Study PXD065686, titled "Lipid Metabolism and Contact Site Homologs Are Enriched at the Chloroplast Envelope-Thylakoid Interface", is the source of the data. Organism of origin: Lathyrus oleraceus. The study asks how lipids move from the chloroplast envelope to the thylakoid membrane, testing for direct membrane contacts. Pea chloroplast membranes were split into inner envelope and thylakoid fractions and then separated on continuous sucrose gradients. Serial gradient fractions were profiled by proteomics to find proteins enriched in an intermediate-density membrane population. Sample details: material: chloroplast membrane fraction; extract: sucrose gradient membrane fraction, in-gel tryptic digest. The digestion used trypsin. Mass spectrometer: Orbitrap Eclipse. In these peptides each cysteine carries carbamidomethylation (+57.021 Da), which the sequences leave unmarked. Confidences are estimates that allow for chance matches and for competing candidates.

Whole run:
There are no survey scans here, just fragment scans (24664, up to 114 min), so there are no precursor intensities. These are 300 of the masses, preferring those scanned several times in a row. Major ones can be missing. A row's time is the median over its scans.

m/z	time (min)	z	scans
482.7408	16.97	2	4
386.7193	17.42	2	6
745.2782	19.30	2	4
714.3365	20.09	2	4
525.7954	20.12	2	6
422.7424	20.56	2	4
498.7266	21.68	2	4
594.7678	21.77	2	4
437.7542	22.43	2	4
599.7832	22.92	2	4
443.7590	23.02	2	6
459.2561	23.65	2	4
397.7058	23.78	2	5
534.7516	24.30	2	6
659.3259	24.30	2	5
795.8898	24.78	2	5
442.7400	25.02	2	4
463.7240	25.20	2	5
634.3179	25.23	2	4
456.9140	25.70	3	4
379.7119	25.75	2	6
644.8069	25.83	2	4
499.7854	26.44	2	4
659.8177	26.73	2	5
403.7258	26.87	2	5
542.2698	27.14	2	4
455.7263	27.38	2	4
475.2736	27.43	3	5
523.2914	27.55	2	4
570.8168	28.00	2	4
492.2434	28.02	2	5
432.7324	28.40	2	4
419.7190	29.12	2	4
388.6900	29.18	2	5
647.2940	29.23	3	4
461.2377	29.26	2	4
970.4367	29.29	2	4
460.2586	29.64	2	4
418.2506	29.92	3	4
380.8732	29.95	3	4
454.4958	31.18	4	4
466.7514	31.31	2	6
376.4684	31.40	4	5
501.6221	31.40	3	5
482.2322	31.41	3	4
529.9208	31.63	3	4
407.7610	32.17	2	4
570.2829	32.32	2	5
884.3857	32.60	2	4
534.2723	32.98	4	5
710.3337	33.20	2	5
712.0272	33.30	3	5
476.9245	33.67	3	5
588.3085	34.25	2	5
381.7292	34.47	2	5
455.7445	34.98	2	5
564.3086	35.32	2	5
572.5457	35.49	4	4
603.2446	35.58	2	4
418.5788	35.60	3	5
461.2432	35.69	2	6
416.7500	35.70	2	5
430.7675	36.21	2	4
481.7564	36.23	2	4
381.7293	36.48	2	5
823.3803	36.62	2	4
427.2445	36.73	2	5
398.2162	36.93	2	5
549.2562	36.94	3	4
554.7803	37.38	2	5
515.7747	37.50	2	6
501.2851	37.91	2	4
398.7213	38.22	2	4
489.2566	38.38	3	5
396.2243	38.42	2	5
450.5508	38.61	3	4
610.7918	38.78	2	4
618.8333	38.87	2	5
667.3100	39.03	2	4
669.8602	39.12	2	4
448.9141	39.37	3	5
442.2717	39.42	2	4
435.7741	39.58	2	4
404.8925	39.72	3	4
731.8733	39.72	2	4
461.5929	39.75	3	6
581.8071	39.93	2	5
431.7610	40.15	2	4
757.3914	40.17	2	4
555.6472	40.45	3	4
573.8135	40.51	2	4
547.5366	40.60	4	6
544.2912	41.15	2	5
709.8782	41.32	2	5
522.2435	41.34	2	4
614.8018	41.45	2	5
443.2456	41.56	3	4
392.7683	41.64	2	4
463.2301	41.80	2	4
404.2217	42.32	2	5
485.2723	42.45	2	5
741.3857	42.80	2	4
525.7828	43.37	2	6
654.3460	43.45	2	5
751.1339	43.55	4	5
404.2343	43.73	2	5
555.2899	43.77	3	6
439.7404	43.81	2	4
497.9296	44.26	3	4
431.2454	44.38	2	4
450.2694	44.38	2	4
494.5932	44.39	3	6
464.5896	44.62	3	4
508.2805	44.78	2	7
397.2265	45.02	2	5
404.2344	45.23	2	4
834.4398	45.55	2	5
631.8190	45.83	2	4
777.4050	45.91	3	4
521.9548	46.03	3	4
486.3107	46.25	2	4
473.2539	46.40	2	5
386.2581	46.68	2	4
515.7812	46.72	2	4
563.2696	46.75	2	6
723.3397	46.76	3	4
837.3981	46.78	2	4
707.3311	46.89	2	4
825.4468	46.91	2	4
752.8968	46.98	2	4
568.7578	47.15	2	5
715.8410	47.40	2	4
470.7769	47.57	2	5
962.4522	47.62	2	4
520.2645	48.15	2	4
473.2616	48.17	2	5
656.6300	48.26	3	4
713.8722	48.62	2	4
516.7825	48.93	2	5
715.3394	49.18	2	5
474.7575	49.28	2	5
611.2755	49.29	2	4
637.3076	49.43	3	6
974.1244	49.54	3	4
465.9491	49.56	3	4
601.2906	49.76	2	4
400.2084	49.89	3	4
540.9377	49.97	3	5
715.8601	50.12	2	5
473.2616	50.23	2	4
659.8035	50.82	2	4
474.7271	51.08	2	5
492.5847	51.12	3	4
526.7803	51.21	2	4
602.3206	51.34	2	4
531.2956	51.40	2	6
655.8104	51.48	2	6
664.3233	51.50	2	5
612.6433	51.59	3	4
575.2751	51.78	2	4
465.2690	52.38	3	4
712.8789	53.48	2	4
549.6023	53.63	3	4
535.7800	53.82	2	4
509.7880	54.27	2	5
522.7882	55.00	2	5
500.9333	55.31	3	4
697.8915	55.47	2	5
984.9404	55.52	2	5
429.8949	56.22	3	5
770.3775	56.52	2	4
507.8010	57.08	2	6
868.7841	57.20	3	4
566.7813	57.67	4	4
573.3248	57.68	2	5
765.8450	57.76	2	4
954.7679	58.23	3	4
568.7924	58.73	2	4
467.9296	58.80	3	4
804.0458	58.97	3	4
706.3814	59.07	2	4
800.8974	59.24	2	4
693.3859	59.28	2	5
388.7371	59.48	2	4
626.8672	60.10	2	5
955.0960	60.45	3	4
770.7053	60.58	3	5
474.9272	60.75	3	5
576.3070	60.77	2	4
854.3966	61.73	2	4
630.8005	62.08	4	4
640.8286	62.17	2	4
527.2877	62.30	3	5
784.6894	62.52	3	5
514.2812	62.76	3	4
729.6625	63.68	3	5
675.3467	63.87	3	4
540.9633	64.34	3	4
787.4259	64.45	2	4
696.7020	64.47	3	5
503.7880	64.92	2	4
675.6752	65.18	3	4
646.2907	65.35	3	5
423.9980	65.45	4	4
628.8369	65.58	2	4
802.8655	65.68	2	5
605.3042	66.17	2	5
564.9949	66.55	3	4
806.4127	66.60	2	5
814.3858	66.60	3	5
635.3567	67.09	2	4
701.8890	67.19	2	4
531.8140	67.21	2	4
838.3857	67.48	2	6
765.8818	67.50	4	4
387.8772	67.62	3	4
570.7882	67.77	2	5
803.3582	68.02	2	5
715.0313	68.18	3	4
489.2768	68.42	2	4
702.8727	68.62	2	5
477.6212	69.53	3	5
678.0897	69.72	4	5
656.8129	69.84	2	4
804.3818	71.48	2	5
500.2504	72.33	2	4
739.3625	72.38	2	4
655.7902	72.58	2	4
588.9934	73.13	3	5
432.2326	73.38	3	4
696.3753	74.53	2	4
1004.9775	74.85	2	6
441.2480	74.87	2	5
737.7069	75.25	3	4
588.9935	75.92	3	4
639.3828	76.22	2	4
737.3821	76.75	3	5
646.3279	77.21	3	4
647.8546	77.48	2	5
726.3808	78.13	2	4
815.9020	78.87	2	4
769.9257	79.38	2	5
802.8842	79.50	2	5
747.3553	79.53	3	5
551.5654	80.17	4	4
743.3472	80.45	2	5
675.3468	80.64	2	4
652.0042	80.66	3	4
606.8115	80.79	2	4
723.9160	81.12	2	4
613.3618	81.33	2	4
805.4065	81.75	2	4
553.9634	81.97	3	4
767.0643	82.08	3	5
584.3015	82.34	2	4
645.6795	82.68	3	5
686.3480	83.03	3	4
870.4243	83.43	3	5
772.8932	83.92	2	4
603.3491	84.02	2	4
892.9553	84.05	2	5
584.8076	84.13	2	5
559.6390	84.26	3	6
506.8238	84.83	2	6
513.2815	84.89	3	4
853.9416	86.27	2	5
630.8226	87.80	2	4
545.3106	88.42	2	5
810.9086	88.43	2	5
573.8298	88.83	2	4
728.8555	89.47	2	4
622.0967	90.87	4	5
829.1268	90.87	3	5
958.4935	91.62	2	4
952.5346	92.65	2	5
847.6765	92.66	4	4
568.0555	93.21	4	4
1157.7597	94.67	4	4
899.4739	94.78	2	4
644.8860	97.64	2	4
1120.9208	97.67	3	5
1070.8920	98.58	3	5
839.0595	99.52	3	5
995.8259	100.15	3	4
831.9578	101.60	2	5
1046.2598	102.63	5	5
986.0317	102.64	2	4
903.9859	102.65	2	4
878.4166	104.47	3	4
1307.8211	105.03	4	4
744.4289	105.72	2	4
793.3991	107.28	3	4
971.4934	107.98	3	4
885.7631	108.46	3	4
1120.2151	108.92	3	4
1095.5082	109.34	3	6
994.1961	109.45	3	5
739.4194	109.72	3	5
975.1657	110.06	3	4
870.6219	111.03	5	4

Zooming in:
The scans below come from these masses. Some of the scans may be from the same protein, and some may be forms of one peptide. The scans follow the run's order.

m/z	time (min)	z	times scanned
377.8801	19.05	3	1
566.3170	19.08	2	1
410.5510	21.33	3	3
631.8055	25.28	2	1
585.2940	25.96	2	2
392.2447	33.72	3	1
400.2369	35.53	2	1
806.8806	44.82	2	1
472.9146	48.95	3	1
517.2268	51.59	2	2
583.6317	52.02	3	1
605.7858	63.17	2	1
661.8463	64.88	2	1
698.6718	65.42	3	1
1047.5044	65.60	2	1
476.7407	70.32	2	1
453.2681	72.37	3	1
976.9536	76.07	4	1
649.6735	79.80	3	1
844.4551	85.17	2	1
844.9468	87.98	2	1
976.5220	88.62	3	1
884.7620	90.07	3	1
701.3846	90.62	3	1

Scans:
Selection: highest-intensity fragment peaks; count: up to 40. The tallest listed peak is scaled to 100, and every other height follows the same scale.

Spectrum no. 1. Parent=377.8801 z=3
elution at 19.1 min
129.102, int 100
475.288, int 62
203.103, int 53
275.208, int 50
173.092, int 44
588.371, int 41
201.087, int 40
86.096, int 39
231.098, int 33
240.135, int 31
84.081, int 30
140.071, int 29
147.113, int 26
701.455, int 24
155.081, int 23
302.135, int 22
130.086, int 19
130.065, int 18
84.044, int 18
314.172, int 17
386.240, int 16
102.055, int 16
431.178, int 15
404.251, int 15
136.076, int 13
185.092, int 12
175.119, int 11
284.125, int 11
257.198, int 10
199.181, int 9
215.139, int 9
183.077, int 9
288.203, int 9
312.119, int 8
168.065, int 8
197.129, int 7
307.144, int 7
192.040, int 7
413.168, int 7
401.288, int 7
Likeliest peptide: TEAELLAEKK, 0.99
Peak assignments:
84.044	immonium E-H2O
84.081	immonium K-NH3
86.096	immonium L/I
102.055	immonium E
129.102	y1-H2O+
130.086	y1-NH3+
147.113	y1+
173.092	EA-CO internal
183.077	EA-H2O internal
201.087	EA internal
203.103	a2+
231.098	b2+
257.198	y2-H2O+
275.208	y2+
284.125	b3-H2O+
302.135	b3+
314.172	AEL internal
386.240	y3-H2O+
404.251	y3+
413.168	b4-H2O+
431.178	b4+
475.288	y4+
588.371	y5+
701.455	y6+

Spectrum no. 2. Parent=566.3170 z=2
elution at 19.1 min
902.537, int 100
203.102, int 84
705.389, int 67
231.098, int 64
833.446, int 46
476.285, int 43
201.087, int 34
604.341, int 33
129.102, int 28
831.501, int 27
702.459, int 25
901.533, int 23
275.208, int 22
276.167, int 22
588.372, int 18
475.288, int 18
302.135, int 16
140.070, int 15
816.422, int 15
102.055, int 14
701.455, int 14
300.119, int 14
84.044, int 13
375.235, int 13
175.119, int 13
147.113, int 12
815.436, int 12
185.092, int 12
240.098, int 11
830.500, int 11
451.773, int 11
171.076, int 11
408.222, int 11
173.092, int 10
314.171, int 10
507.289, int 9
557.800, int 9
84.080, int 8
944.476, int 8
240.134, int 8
Same neutral mass as scan 1, in a different charge state and at about the same time. Recurring here: scan 1's b2+, b3+, y1+, y2+, y4+, y5+ and y6+.
Likeliest peptide: TEAELLAEKK, 0.99
Peak assignments:
84.044	immonium E-H2O
84.080	immonium K-NH3
102.055	immonium E
129.102	y1-H2O+
147.113	y1+
203.102	a2+
231.098	b2+
275.208	y2+
302.135	b3+
314.171	AEL internal
475.288	y4+
557.800	precursor-NH3++
588.372	y5+
701.455	y6+
830.500	y7+
901.533	y8+

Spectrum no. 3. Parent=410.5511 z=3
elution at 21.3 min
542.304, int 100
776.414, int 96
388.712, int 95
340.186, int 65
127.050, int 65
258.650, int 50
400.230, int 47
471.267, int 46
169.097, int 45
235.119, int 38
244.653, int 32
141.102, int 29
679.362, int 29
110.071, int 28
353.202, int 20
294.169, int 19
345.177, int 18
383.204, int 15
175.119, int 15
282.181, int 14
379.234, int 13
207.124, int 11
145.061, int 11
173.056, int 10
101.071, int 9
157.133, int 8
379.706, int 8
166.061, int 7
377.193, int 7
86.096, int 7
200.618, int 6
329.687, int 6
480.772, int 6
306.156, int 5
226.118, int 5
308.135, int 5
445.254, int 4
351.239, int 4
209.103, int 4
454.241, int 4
Likeliest peptide: GDPAIPHAAPQR, 0.99
Peak assignments:
86.096	immonium L/I
101.071	immonium Q
110.071	immonium H
141.102	PA-CO internal
145.061	a2+
169.097	PA internal
173.056	b2+
175.119	y1+
200.618	y3++
207.124	PH-CO internal
209.103	HA internal
226.118	PQ internal
235.119	PH internal
282.181	PAI internal
306.156	PHA internal
340.186	y6++
353.202	y10+++
377.193	PHAA internal
379.234	PAIP internal
383.204	y3-NH3+
388.712	y7++
400.230	y3+
445.254	y8++
454.241	y4-NH3+
471.267	y4+
480.772	y9++
542.304	y5+
679.362	y6+
776.414	y7+

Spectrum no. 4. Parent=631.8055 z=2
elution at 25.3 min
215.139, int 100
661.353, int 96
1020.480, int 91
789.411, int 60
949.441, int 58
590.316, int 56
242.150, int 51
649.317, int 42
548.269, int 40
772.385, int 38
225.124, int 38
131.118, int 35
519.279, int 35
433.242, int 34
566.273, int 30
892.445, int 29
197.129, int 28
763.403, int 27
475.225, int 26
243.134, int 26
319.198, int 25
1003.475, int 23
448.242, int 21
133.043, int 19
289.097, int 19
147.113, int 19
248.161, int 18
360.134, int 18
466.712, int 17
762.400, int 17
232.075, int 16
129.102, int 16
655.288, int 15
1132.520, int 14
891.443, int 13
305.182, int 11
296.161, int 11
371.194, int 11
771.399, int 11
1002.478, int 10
Likeliest peptide: ELACQAAAEATK, 0.99
Peak assignments:
129.102	y1-H2O+
133.043	immonium C(cam)
147.113	y1+
215.139	a2+
225.124	b2-H2O+
232.075	AC internal
243.134	b2+
248.161	y2+
289.097	CQ internal
296.161	b3-H2O+
319.198	y3+
360.134	ACQ internal
448.242	y4+
466.712	y9-NH3++
475.225	y9++
519.279	y5+
590.316	y6+
655.288	b6-H2O+
661.353	y7+
771.399	y8-H2O+
772.385	y8-NH3+
789.411	y8+
949.441	y9+
1002.478	y10-H2O+
1020.480	y10+

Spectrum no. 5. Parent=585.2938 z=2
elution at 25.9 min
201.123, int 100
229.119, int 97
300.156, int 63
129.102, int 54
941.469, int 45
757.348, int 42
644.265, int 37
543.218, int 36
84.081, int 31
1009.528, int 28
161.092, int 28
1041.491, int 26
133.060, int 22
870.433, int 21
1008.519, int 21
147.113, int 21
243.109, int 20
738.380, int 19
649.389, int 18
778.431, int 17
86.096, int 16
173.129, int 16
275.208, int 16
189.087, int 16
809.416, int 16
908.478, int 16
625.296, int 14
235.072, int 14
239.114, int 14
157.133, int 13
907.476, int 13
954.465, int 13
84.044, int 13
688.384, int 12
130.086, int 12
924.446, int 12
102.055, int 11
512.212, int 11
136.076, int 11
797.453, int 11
Likeliest peptide: VEAIITHSDAN, 0.99
Peak assignments:
84.044	immonium E-H2O
86.096	immonium L/I
102.055	immonium E
133.060	y1+
201.123	a2+
229.119	b2+
239.114	TH internal
300.156	b3+
543.218	y5+
644.265	y6+
757.348	y7+
870.433	y8+
924.446	y9-NH3+
941.469	y9+

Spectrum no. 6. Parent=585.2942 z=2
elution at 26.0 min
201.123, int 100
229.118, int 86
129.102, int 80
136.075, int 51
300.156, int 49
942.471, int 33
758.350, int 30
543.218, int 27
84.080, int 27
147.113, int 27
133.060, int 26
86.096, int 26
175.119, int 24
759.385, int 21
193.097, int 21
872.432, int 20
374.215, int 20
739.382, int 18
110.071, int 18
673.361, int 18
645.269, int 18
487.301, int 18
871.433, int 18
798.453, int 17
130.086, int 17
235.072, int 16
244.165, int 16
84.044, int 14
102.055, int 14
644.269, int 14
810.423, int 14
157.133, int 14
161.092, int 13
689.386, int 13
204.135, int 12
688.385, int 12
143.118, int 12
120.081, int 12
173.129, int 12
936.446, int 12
The same precursor as scan 5 and at about the same time. The peaks in common include scan 5's b2+, b3+, y1+, y5+ and y6+.
Likeliest peptide: VEAIITHSDAN, 0.99
Peak assignments:
84.044	immonium E-H2O
86.096	immonium L/I
102.055	immonium E
110.071	immonium H
133.060	y1+
201.123	a2+
229.118	b2+
300.156	b3+
543.218	y5+
644.269	y6+

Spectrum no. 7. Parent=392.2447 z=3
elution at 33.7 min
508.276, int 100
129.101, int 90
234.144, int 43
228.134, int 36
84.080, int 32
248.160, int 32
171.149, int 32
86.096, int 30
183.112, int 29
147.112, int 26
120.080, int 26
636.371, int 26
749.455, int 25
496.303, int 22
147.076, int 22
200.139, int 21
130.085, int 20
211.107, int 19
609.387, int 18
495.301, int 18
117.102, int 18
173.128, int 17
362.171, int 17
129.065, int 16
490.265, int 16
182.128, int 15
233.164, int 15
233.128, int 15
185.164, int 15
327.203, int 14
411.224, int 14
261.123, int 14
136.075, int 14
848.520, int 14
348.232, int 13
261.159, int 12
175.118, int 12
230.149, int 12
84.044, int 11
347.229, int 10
Likeliest peptide: VQVVLKPYTK, 0.99
Peak assignments:
84.044	immonium Q-NH3
84.080	immonium K-NH3
86.096	immonium L/I
129.101	y1-H2O+
130.085	y1-NH3+
136.075	immonium Y
147.112	y1+
200.139	a2+
211.107	b2-NH3+
228.134	b2+
230.149	y2-H2O+
233.128	PY-CO internal
248.160	y2+
261.123	PY internal
327.203	b3+
362.171	PYT internal
411.224	y3+
490.265	y4-H2O+
508.276	y4+
636.371	y5+
749.455	y6+
848.520	y7+

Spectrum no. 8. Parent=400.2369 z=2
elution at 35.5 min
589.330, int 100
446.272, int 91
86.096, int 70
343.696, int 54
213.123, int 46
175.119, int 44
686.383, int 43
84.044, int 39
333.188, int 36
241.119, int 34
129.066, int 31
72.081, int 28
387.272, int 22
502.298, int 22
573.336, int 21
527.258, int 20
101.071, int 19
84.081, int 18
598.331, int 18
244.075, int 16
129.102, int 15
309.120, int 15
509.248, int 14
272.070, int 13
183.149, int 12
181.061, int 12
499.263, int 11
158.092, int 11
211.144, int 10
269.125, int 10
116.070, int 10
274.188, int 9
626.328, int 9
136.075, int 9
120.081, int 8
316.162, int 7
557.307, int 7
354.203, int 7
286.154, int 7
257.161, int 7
Likeliest peptide: LPSVEVR, 0.90
Peak assignments:
72.081	immonium V
84.044	immonium E-H2O
86.096	immonium L/I
158.092	y1-NH3+
175.119	y1+
183.149	a2+
211.144	b2+
257.161	y2-NH3+
274.188	y2+
343.696	y6++
502.298	y4+
589.330	y5+
686.383	y6+
Likely co-fragmented peptide: ERPGSVADLVR, charge 3, m/z 400.22; its peaks: y3+ 387.272, b5+ 527.258, y5+ 573.336, b6+ 626.328

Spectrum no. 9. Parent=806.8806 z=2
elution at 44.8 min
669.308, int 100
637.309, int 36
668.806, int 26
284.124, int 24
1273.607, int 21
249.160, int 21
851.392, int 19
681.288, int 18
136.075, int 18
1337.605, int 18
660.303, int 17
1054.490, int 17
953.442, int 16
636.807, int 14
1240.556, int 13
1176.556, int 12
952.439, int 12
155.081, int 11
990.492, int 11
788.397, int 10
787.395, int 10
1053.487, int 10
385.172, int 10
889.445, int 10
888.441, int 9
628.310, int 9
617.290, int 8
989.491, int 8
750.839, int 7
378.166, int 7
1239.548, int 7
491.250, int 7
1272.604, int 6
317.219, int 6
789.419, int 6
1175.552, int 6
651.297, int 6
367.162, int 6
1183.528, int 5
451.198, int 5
Likeliest peptide: LYPGETTGITEEM[+15.9949]R, 0.99
Peak assignments:
136.075	immonium Y
249.160	a2+
284.124	PGE internal
385.172	PGET internal
451.198	y3+
617.290	y5-CH4SO+
636.807	y12-CH4SO++
668.806	y12++
681.288	y5+
787.395	y7-CH4SO+
788.397	y7-CH4SO+ isotope
851.392	y7+
888.441	y8-CH4SO+
889.445	y8-CH4SO+ isotope
952.439	y8+
989.491	y9-CH4SO+
1053.487	y9+
1175.552	y11-CH4SO+
1239.548	y11+
1272.604	y12-CH4SO+

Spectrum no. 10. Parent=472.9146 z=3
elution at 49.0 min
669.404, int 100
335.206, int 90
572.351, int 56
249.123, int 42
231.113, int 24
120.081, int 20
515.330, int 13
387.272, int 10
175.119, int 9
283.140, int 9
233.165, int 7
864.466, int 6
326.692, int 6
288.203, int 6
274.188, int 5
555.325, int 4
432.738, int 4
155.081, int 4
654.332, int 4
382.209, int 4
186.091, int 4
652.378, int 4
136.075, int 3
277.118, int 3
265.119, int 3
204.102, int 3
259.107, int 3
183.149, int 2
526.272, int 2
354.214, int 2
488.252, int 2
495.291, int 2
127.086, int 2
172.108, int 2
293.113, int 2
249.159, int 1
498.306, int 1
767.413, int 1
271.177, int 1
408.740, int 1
Likeliest peptide: FIYEPIQHDVR, 0.90
Peak assignments:
120.081	immonium F
136.075	immonium Y
175.119	y1+
233.165	a2+
274.188	y2+
432.738	y7++
488.252	y8-H2O++
526.272	y4+
654.332	y5+
767.413	y6+
864.466	y7+
Likely co-fragmented peptide: EFPGQVLR, charge 2, m/z 473.26; its peaks: b2+ 277.118, y2+ 288.203, y3+ 387.272, y4+ 515.330, y5+ 572.351, y6+ 669.404

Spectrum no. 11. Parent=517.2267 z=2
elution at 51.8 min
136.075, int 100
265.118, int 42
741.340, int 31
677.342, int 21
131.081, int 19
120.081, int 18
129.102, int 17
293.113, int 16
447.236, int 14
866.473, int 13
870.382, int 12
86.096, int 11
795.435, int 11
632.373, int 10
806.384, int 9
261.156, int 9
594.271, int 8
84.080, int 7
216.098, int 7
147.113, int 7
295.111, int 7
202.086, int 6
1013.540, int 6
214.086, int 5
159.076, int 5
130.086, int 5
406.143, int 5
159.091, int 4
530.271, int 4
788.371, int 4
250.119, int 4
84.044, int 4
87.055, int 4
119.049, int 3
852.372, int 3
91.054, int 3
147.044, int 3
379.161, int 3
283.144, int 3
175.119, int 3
Likeliest peptide: YEFM[+15.9949]WNK, 0.99
Peak assignments:
84.044	immonium E-H2O
84.080	immonium K-NH3
87.055	immonium N
120.081	immonium F
129.102	y1-H2O+
130.086	y1-NH3+
136.075	immonium Y
147.113	y1+
159.091	immonium W
261.156	y2+
265.118	a2+
293.113	b2+
295.111	FM[+15.9949] internal
447.236	y3+
530.271	y4-CH4SO+
594.271	y4+
677.342	y5-CH4SO+
741.340	y5+
806.384	y6-CH4SO+
852.372	y6-H2O+
870.382	y6+

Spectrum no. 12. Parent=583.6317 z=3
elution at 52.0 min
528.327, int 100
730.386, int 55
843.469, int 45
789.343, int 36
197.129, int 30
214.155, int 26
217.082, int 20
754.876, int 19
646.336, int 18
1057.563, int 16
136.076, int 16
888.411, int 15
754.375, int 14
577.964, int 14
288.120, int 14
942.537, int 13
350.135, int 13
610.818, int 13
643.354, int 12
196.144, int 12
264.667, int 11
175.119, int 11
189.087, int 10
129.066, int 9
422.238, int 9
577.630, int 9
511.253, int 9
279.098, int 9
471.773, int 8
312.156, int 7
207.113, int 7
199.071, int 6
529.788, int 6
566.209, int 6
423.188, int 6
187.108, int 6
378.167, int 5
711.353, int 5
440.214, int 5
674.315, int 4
Likeliest peptide: QISEAYDVLSDPQKR, 0.99
Peak assignments:
136.076	immonium Y
175.119	y1+
189.087	SE-CO internal
199.071	SE-H2O internal
214.155	a2+
217.082	SE internal
264.667	y4++
279.098	YD internal
288.120	SEA internal
312.156	b3-NH3+
350.135	AYD internal
378.167	YDV internal
422.238	y7++
440.214	b4-H2O+
471.773	y8++
511.253	b5-H2O+
528.327	y4+
577.630	precursor-H2O+++
577.964	precursor-H2O+++ isotope
610.818	y10++
643.354	y5+
646.336	y11++
674.315	b6-H2O+
730.386	y6+
754.375	y13++
754.876	y13++ isotope
789.343	b7-H2O+
843.469	y7+
888.411	b8-H2O+
942.537	y8+
1057.563	y9+

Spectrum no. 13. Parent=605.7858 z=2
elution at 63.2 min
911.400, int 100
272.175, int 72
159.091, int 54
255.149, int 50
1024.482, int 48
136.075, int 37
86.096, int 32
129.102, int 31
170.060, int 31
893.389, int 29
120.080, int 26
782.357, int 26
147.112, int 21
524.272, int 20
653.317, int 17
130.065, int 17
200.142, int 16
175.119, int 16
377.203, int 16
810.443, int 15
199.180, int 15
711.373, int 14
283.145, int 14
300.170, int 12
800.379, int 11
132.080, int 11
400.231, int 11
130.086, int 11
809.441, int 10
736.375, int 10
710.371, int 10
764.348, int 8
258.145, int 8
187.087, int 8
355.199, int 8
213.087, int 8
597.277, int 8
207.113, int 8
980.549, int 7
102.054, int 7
Likeliest peptide: WLEEEFTEK, 0.99
Peak assignments:
86.096	immonium L/I
102.054	immonium E
120.080	immonium F
129.102	y1-H2O+
130.086	y1-NH3+
147.112	y1+
159.091	immonium W
258.145	y2-H2O+
272.175	a2+
300.170	b2+
377.203	y3+
524.272	y4+
597.277	precursor-NH3++
653.317	y5+
764.348	y6-H2O+
782.357	y6+
893.389	y7-H2O+
911.400	y7+
1024.482	y8+

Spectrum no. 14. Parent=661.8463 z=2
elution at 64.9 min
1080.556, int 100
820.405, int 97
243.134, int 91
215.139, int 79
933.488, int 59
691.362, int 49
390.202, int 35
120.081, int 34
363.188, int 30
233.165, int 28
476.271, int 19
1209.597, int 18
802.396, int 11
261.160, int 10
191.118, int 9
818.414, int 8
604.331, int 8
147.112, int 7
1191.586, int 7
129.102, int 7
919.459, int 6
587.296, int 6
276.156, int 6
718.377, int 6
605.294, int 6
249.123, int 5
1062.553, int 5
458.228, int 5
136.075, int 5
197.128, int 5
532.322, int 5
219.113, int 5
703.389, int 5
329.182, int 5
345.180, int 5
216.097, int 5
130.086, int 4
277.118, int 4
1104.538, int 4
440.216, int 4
Likeliest peptide: IEFLESQISEK, 0.99
Peak assignments:
120.081	immonium F
129.102	y1-H2O+
130.086	y1-NH3+
147.112	y1+
215.139	a2+
216.097	SQ internal
233.165	FL-CO internal
243.134	b2+
249.123	EF-CO internal
261.160	FL internal
276.156	y2+
277.118	EF internal
329.182	SQI internal
345.180	y3-H2O+
363.188	y3+
390.202	b3+
476.271	y4+
604.331	y5+
691.362	y6+
802.396	y7-H2O+
820.405	y7+
933.488	y8+
1062.553	y9-H2O+
1080.556	y9+
1191.586	y10-H2O+
1209.597	y10+

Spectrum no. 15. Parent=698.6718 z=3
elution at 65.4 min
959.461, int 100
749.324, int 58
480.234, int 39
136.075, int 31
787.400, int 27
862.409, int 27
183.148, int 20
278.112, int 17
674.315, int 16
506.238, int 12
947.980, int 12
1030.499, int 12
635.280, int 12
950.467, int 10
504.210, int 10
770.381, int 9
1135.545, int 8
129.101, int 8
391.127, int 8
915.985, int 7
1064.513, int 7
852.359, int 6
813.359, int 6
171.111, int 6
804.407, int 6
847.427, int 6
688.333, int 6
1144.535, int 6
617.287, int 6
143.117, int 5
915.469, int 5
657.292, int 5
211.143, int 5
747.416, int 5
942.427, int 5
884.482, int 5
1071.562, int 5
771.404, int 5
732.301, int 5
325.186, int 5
Likeliest peptide: VALNM[+15.9949]EIYNAPINECQAK, 0.99
Peak assignments:
129.101	y1-H2O+
136.075	immonium Y
143.117	a2+
171.111	b2+
183.148	PI-CO internal
211.143	PI internal
278.112	YN internal
325.186	PIN internal
391.127	NM[+15.9949]E internal
480.234	y8++
504.210	LNM[+15.9949]E internal
506.238	y4+
635.280	y5+
657.292	b6-NH3+
674.315	b6+
732.301	y6-NH3+
749.324	y6+
770.381	b7-NH3+
787.400	b7+
862.409	y7+
942.427	y8-NH3+
950.467	b8+
959.461	y8+
1030.499	y9+
1064.513	b9+
1135.545	b10+
1144.535	y10+

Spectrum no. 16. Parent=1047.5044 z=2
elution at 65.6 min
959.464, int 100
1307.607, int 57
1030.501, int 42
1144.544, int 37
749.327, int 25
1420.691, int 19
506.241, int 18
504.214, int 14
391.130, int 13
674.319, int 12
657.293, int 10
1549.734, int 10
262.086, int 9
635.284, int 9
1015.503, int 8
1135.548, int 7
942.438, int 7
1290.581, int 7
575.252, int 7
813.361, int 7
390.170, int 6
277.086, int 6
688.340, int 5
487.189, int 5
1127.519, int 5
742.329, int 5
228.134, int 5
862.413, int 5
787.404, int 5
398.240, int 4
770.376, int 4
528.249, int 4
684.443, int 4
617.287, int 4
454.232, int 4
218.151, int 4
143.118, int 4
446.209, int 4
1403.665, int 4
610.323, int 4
The same neutral mass as scan 15, in a different charge state and at about the same time. The peaks in common include scan 15's b10+, y4+, y5+, y6+, y7+, y8+, y9+ and y10+.
Likeliest peptide: VALNM[+15.9949]EIYNAPINECQAK, 0.99
Peak assignments:
143.118	a2+
218.151	y2+
228.134	LN internal
262.086	NM[+15.9949] internal
277.086	M[+15.9949]E internal
390.170	M[+15.9949]EI internal
391.130	NM[+15.9949]E internal
398.240	b4+
446.209	ALNM[+15.9949] internal
454.232	PINE internal
504.214	LNM[+15.9949]E internal
506.241	y4+
528.249	b5-NH3+
610.323	b6-CH4SO+
635.284	y5+
657.293	b6-NH3+
674.319	b6+
749.327	y6+
770.376	b7-NH3+
787.404	b7+
862.413	y7+
942.438	y8-NH3+
959.464	y8+
1015.503	precursor-CH4SO++
1030.501	y9+
1127.519	y10-NH3+
1135.548	b10+
1144.544	y10+
1290.581	y11-NH3+
1307.607	y11+
1403.665	y12-NH3+
1420.691	y12+
1549.734	y13+

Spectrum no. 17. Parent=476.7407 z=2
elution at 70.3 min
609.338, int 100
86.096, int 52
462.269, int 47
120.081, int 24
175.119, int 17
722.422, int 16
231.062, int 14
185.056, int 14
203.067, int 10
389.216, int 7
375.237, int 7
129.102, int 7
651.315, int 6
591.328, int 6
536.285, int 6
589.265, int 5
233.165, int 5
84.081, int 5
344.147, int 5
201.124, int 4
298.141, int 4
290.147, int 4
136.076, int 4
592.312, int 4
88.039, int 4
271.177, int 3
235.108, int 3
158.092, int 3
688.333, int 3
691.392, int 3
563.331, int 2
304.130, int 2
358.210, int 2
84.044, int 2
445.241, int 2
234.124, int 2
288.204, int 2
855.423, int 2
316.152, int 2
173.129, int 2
Likeliest peptide: DDIFSSLR, 0.99
Peak assignments:
86.096	immonium L/I
88.039	a1+
120.081	immonium F
158.092	y1-NH3+
173.129	SL-CO internal
175.119	y1+
201.124	SL internal
203.067	a2+
231.062	b2+
235.108	FS internal
271.177	y2-NH3+
288.204	y2+
316.152	a3+
344.147	b3+
358.210	y3-NH3+
375.237	y3+
445.241	y4-NH3+
462.269	y4+
591.328	y5-H2O+
592.312	y5-NH3+
609.338	y5+
722.422	y6+

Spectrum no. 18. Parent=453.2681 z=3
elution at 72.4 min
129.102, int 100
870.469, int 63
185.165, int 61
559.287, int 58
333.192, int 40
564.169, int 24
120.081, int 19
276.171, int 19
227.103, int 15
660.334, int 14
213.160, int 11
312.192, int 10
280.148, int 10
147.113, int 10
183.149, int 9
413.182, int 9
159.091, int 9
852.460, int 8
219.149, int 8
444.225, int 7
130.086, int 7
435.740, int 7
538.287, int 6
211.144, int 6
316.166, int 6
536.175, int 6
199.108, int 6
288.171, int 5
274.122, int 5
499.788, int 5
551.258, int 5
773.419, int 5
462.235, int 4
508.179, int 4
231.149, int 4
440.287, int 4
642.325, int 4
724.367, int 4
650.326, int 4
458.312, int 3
Likeliest peptide: LVFKPLTPEWK, 0.99
Peak assignments:
120.081	immonium F
129.102	y1-H2O+
130.086	y1-NH3+
147.113	y1+
159.091	immonium W
183.149	PL-CO internal
185.165	a2+
199.108	TP internal
211.144	PL internal
213.160	b2+
227.103	PE internal
276.171	FK internal
280.148	y4++
312.192	PLT internal
316.166	y2-NH3+
333.192	y2+
413.182	PEW internal
435.740	y7++
440.287	KPLT internal
444.225	y3-H2O+
462.235	y3+
499.788	y8++
538.287	PLTPE internal
559.287	y4+
642.325	y5-H2O+
660.334	y5+
724.367	PLTPEW internal
773.419	y6+
852.460	y7-H2O+
870.469	y7+

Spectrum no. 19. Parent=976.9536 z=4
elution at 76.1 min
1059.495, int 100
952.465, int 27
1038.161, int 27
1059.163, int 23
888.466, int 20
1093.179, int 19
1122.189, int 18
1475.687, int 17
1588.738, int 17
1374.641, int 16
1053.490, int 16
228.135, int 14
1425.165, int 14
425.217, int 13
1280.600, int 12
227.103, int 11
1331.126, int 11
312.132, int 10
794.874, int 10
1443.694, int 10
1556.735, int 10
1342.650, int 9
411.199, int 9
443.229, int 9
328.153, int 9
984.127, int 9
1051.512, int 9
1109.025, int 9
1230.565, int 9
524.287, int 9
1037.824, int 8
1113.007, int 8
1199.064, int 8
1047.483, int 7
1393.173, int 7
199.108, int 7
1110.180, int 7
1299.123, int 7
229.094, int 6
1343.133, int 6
Likeliest peptide: INNTVSTPETTSTVEDDENRIPDTWHPSM[+15.9949]EGFIR, 0.60 or anything else, 0.40
Peak assignments:
228.135	b2+
328.153	TPE internal
425.217	b4-H2O+
443.229	b4+
524.287	b5-H2O+
794.874	y13++
888.466	y8-CH4SO+
952.465	y8+
1059.163	y27+++
1199.064	b22-NH3++
1230.565	y20++
1588.738	y13+

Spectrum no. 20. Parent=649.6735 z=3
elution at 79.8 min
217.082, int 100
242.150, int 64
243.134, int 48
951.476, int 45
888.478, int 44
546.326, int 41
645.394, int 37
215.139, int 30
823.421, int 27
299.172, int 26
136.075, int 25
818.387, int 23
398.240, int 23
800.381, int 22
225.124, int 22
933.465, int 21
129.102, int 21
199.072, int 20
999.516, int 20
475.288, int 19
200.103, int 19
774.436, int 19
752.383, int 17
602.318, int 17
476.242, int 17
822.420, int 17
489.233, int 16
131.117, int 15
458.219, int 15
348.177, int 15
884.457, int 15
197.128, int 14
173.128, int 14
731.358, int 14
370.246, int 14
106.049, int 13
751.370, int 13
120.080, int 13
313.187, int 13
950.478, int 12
Likeliest peptide: DKSSAIESLQNEVASLQK, 0.99
Peak assignments:
129.102	y1-H2O+
370.246	y3-H2O+
475.288	y4+
489.233	b5+
546.326	y5+
602.318	b6+
645.394	y6+
731.358	b7+
774.436	y7+
800.381	b8-H2O+
818.387	b8+
888.478	y8+
999.516	y9-NH3+

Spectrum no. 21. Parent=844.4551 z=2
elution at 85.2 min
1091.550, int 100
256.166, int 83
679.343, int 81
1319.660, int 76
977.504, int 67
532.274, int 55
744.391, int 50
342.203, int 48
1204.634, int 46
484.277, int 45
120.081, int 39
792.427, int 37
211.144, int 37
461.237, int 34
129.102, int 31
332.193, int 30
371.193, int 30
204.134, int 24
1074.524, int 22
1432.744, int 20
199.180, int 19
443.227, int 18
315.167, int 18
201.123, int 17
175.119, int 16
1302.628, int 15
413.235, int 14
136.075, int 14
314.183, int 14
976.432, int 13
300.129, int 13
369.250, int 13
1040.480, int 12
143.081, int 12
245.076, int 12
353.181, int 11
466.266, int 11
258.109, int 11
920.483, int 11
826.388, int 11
Likeliest peptide: AALLDINGQIFAEQGK, 0.99
Peak assignments:
120.081	immonium F
129.102	y1-H2O+
143.081	b2+
204.134	y2+
256.166	b3+
258.109	EQ internal
300.129	NGQ internal
314.183	y3-H2O+
315.167	y3-NH3+
332.193	y3+
342.203	LLD internal
369.250	b4+
443.227	y4-H2O+
461.237	y4+
466.266	b5-H2O+
484.277	b5+
532.274	y5+
679.343	y6+
792.427	y7+
920.483	y8+
977.504	y9+
1074.524	y10-NH3+
1091.550	y10+
1204.634	y11+
1302.628	y12-NH3+
1319.660	y12+
1432.744	y13+

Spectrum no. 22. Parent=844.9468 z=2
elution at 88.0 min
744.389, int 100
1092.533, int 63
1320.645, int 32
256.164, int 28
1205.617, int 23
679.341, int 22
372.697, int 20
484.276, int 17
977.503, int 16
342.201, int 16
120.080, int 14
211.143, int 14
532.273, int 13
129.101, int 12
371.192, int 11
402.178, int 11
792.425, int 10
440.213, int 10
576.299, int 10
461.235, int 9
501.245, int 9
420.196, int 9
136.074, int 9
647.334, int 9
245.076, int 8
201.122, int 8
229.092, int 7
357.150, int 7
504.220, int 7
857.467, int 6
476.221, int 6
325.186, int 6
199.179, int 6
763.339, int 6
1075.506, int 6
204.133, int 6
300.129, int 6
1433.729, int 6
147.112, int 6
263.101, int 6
Against scan 21, this peptide measures about 0.98 Da heavier. Recurring here: that scan's b3+, b5+, y2+, y4+, y5+, y6+, y7+ and y9+. Moved by the same mass: that scan's y10+ to 1092.533, y11+ to 1205.617, y12+ to 1320.645, y13+ to 1433.729.
Likeliest peptide: AALLDIN[+0.9840]GQIFAEQGK, 0.99
Peak assignments:
120.080	immonium F
129.101	y1-H2O+
147.112	y1+
204.133	y2+
256.164	b3+
342.201	LLD internal
461.235	y4+
484.276	b5+
532.273	y5+
679.341	y6+
792.425	y7+
977.503	y9+
1075.506	y10-NH3+
1092.533	y10+
1205.617	y11+
1320.645	y12+
1433.729	y13+

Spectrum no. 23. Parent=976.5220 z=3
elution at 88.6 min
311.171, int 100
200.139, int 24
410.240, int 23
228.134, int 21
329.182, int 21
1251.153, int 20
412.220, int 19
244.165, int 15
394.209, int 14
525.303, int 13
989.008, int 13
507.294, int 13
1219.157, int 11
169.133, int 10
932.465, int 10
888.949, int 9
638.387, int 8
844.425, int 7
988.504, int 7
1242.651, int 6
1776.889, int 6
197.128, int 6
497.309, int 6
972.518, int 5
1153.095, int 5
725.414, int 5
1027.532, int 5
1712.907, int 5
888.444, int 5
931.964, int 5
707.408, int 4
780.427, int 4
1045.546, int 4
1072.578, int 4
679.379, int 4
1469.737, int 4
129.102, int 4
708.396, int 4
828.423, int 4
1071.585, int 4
Likeliest peptide: NLTVPVNTIISPSYEEVVKGEGM[+15.9949]PIPK, 0.90
Peak assignments:
129.102	y1-H2O+
169.133	VP-CO internal
197.128	VP internal
200.139	a2+
228.134	b2+
244.165	y2+
311.171	b3-H2O+
329.182	b3+
410.240	b4-H2O+
412.220	PVNT internal
497.309	a5+
507.294	b5-H2O+
525.303	b5+
638.387	PVNTII internal
780.427	y8-CH4SO+
844.425	y8+
888.444	y16++
888.949	y16++ isotope
931.964	y17++
972.518	y9+
988.504	y18++
989.008	y18++ isotope
1071.585	y10+

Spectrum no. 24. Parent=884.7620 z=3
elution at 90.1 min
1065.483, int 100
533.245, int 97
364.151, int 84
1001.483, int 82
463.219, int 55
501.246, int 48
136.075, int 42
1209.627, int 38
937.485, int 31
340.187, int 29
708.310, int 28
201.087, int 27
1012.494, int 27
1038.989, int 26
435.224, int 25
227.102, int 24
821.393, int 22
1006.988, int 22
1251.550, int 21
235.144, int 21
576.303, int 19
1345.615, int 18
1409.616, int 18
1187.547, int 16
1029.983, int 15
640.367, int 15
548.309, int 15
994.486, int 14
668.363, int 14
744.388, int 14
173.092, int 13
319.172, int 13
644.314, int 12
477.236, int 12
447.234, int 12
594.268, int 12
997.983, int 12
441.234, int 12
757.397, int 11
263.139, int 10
Likeliest peptide: AEYVLPELTGGLGTGEPM[+15.9949]LNM[+15.9949]QSGR, 0.99
Peak assignments:
136.075	immonium Y
173.092	a2+
201.087	b2+
227.102	PE internal
235.144	YV-CO internal
263.139	YV internal
319.172	y3+
340.187	LPE internal
364.151	b3+
435.224	a4+
441.234	PELT internal
447.234	y4+
463.219	b4+
501.246	y9-CH4SO++
533.245	y9++
548.309	a5+
576.303	b5+
594.268	y5+
644.314	y6-CH4SO+
708.310	y6+
757.397	y7-CH4SO+
821.393	y7+
1001.483	y9-CH4SO+
1006.988	y20-CH4SO++
1029.983	y20-H2O++
1038.989	y20++
1065.483	y9+
1187.547	y11-CH4SO+
1251.550	y11+
1345.615	y13-CH4SO+
1409.616	y13+

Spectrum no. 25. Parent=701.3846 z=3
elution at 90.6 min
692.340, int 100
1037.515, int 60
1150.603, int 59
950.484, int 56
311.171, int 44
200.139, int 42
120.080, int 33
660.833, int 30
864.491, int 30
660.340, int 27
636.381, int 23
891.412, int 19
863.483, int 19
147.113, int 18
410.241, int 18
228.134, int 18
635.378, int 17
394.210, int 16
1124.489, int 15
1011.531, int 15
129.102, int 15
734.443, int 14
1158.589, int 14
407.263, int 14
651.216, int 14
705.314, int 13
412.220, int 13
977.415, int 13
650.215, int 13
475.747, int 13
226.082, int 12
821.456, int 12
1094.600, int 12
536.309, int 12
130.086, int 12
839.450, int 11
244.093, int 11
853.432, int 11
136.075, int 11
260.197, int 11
Likeliest peptide: NLTVPVNTIISPSYEEVVK, 0.90
Peak assignments:
129.102	y1-H2O+
130.086	y1-NH3+
136.075	immonium Y
147.113	y1+
200.139	a2+
228.134	b2+
311.171	b3-H2O+
410.241	b4-H2O+
412.220	PVNT internal
475.747	y8++
705.314	PSYEEV internal
821.456	b8-H2O+
853.432	y7+
950.484	y8+
1037.515	y9+
1150.603	y10+

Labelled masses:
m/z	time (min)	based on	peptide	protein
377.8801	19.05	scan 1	TEAELLAEKK	Malate dehydrogenase [NADP], chloroplastic (P21528)
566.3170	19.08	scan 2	TEAELLAEKK	Malate dehydrogenase [NADP], chloroplastic (P21528)
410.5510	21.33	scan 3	GDPAIPHAAPQR	Uncharacterized protein (A0A9D5A582)
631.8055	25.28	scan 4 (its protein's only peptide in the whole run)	ELACQAAAEATK	ATP-dependent RNA helicase (A0A9D4XNA1) (rests on one peptide)
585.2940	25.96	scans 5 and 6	VEAIITHSDAN	DUF7781 domain-containing protein (A0A9D5AQ22)
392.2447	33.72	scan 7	VQVVLKPYTK	Uncharacterized protein (A0A9D4WKU0)
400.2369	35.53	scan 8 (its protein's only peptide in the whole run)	LPSVEVR	Cyclic nucleotide-binding domain-containing protein (A0A9D5BG28) (rests on one peptide)
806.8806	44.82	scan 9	LYPGETTGITEEM[+15.9949]R	Inactive heme oxygenase 2 (A0A9D4W1Y8)
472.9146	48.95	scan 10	FIYEPIQHDVR	DUF7781 domain-containing protein (A0A9D5AQ22)
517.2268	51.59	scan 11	YEFM[+15.9949]WNK	Uncharacterized protein (A0A9D5A582)
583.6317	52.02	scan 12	QISEAYDVLSDPQKR	J domain-containing protein (A0A9D5A1I4)
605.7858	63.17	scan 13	WLEEEFTEK	Malate dehydrogenase [NADP], chloroplastic (P21528)
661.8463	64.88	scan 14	IEFLESQISEK	Uncharacterized protein (A0A9D4WKU0)
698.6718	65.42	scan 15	VALNM[+15.9949]EIYNAPINECQAK	DUF7781 domain-containing protein (A0A9D5AQ22)
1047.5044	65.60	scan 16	VALNM[+15.9949]EIYNAPINECQAK	DUF7781 domain-containing protein (A0A9D5AQ22)
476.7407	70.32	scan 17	DDIFSSLR	J domain-containing protein (A0A9D5A1I4)
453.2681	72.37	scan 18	LVFKPLTPEWK	DUF7781 domain-containing protein (A0A9D5AQ22)
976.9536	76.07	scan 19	INNTVSTPETTSTVEDDENRIPDTWHPSM[+15.9949]EGFIR (uncertain)	Inactive heme oxygenase 2 (A0A9D4W1Y8), if the peptide is right
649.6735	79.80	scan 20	DKSSAIESLQNEVASLQK	Uncharacterized protein (A0A9D4WKU0)
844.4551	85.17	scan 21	AALLDINGQIFAEQGK	Malate dehydrogenase [NADP], chloroplastic (P21528)
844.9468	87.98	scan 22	AALLDIN[+0.9840]GQIFAEQGK	Malate dehydrogenase [NADP], chloroplastic (P21528)
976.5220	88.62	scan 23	NLTVPVNTIISPSYEEVVKGEGM[+15.9949]PIPK	J domain-containing protein (A0A9D5A1I4)
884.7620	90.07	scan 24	AEYVLPELTGGLGTGEPM[+15.9949]LNM[+15.9949]QSGR	DUF7781 domain-containing protein (A0A9D5AQ22)
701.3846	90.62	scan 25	NLTVPVNTIISPSYEEVVK	J domain-containing protein (A0A9D5A1I4)

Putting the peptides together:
- Scans 1, 2, 13, 21 and 22: 3 peptides of Malate dehydrogenase [NADP], chloroplastic (P21528). These scans cover residues 193-208, 308-316 and 407-416 of its 441 residues.
- Scans 3 and 11: 2 peptides of Uncharacterized protein (KIW84_061989, A0A9D5A582). These scans cover residues 11-22 and 75-81 of its 100 residues.
- Scans 5, 6, 10, 15, 16, 18 and 24: 5 peptides of DUF7781 domain-containing protein (KIW84_040646, A0A9D5AQ22). These scans cover residues 39-67, 70-80, 145-169 and 177-187 of its 187 residues.
- Scans 7, 14 and 20: 3 peptides of Uncharacterized protein (KIW84_050848, A0A9D4WKU0). These scans cover residues 47-57, 77-94 and 336-345 of its 438 residues.
- Scans 12, 17, 23 and 25: 4 peptides of J domain-containing protein (KIW84_076706, A0A9D5A1I4). These scans cover residues 49-63, 143-150 and 283-309 of its 342 residues.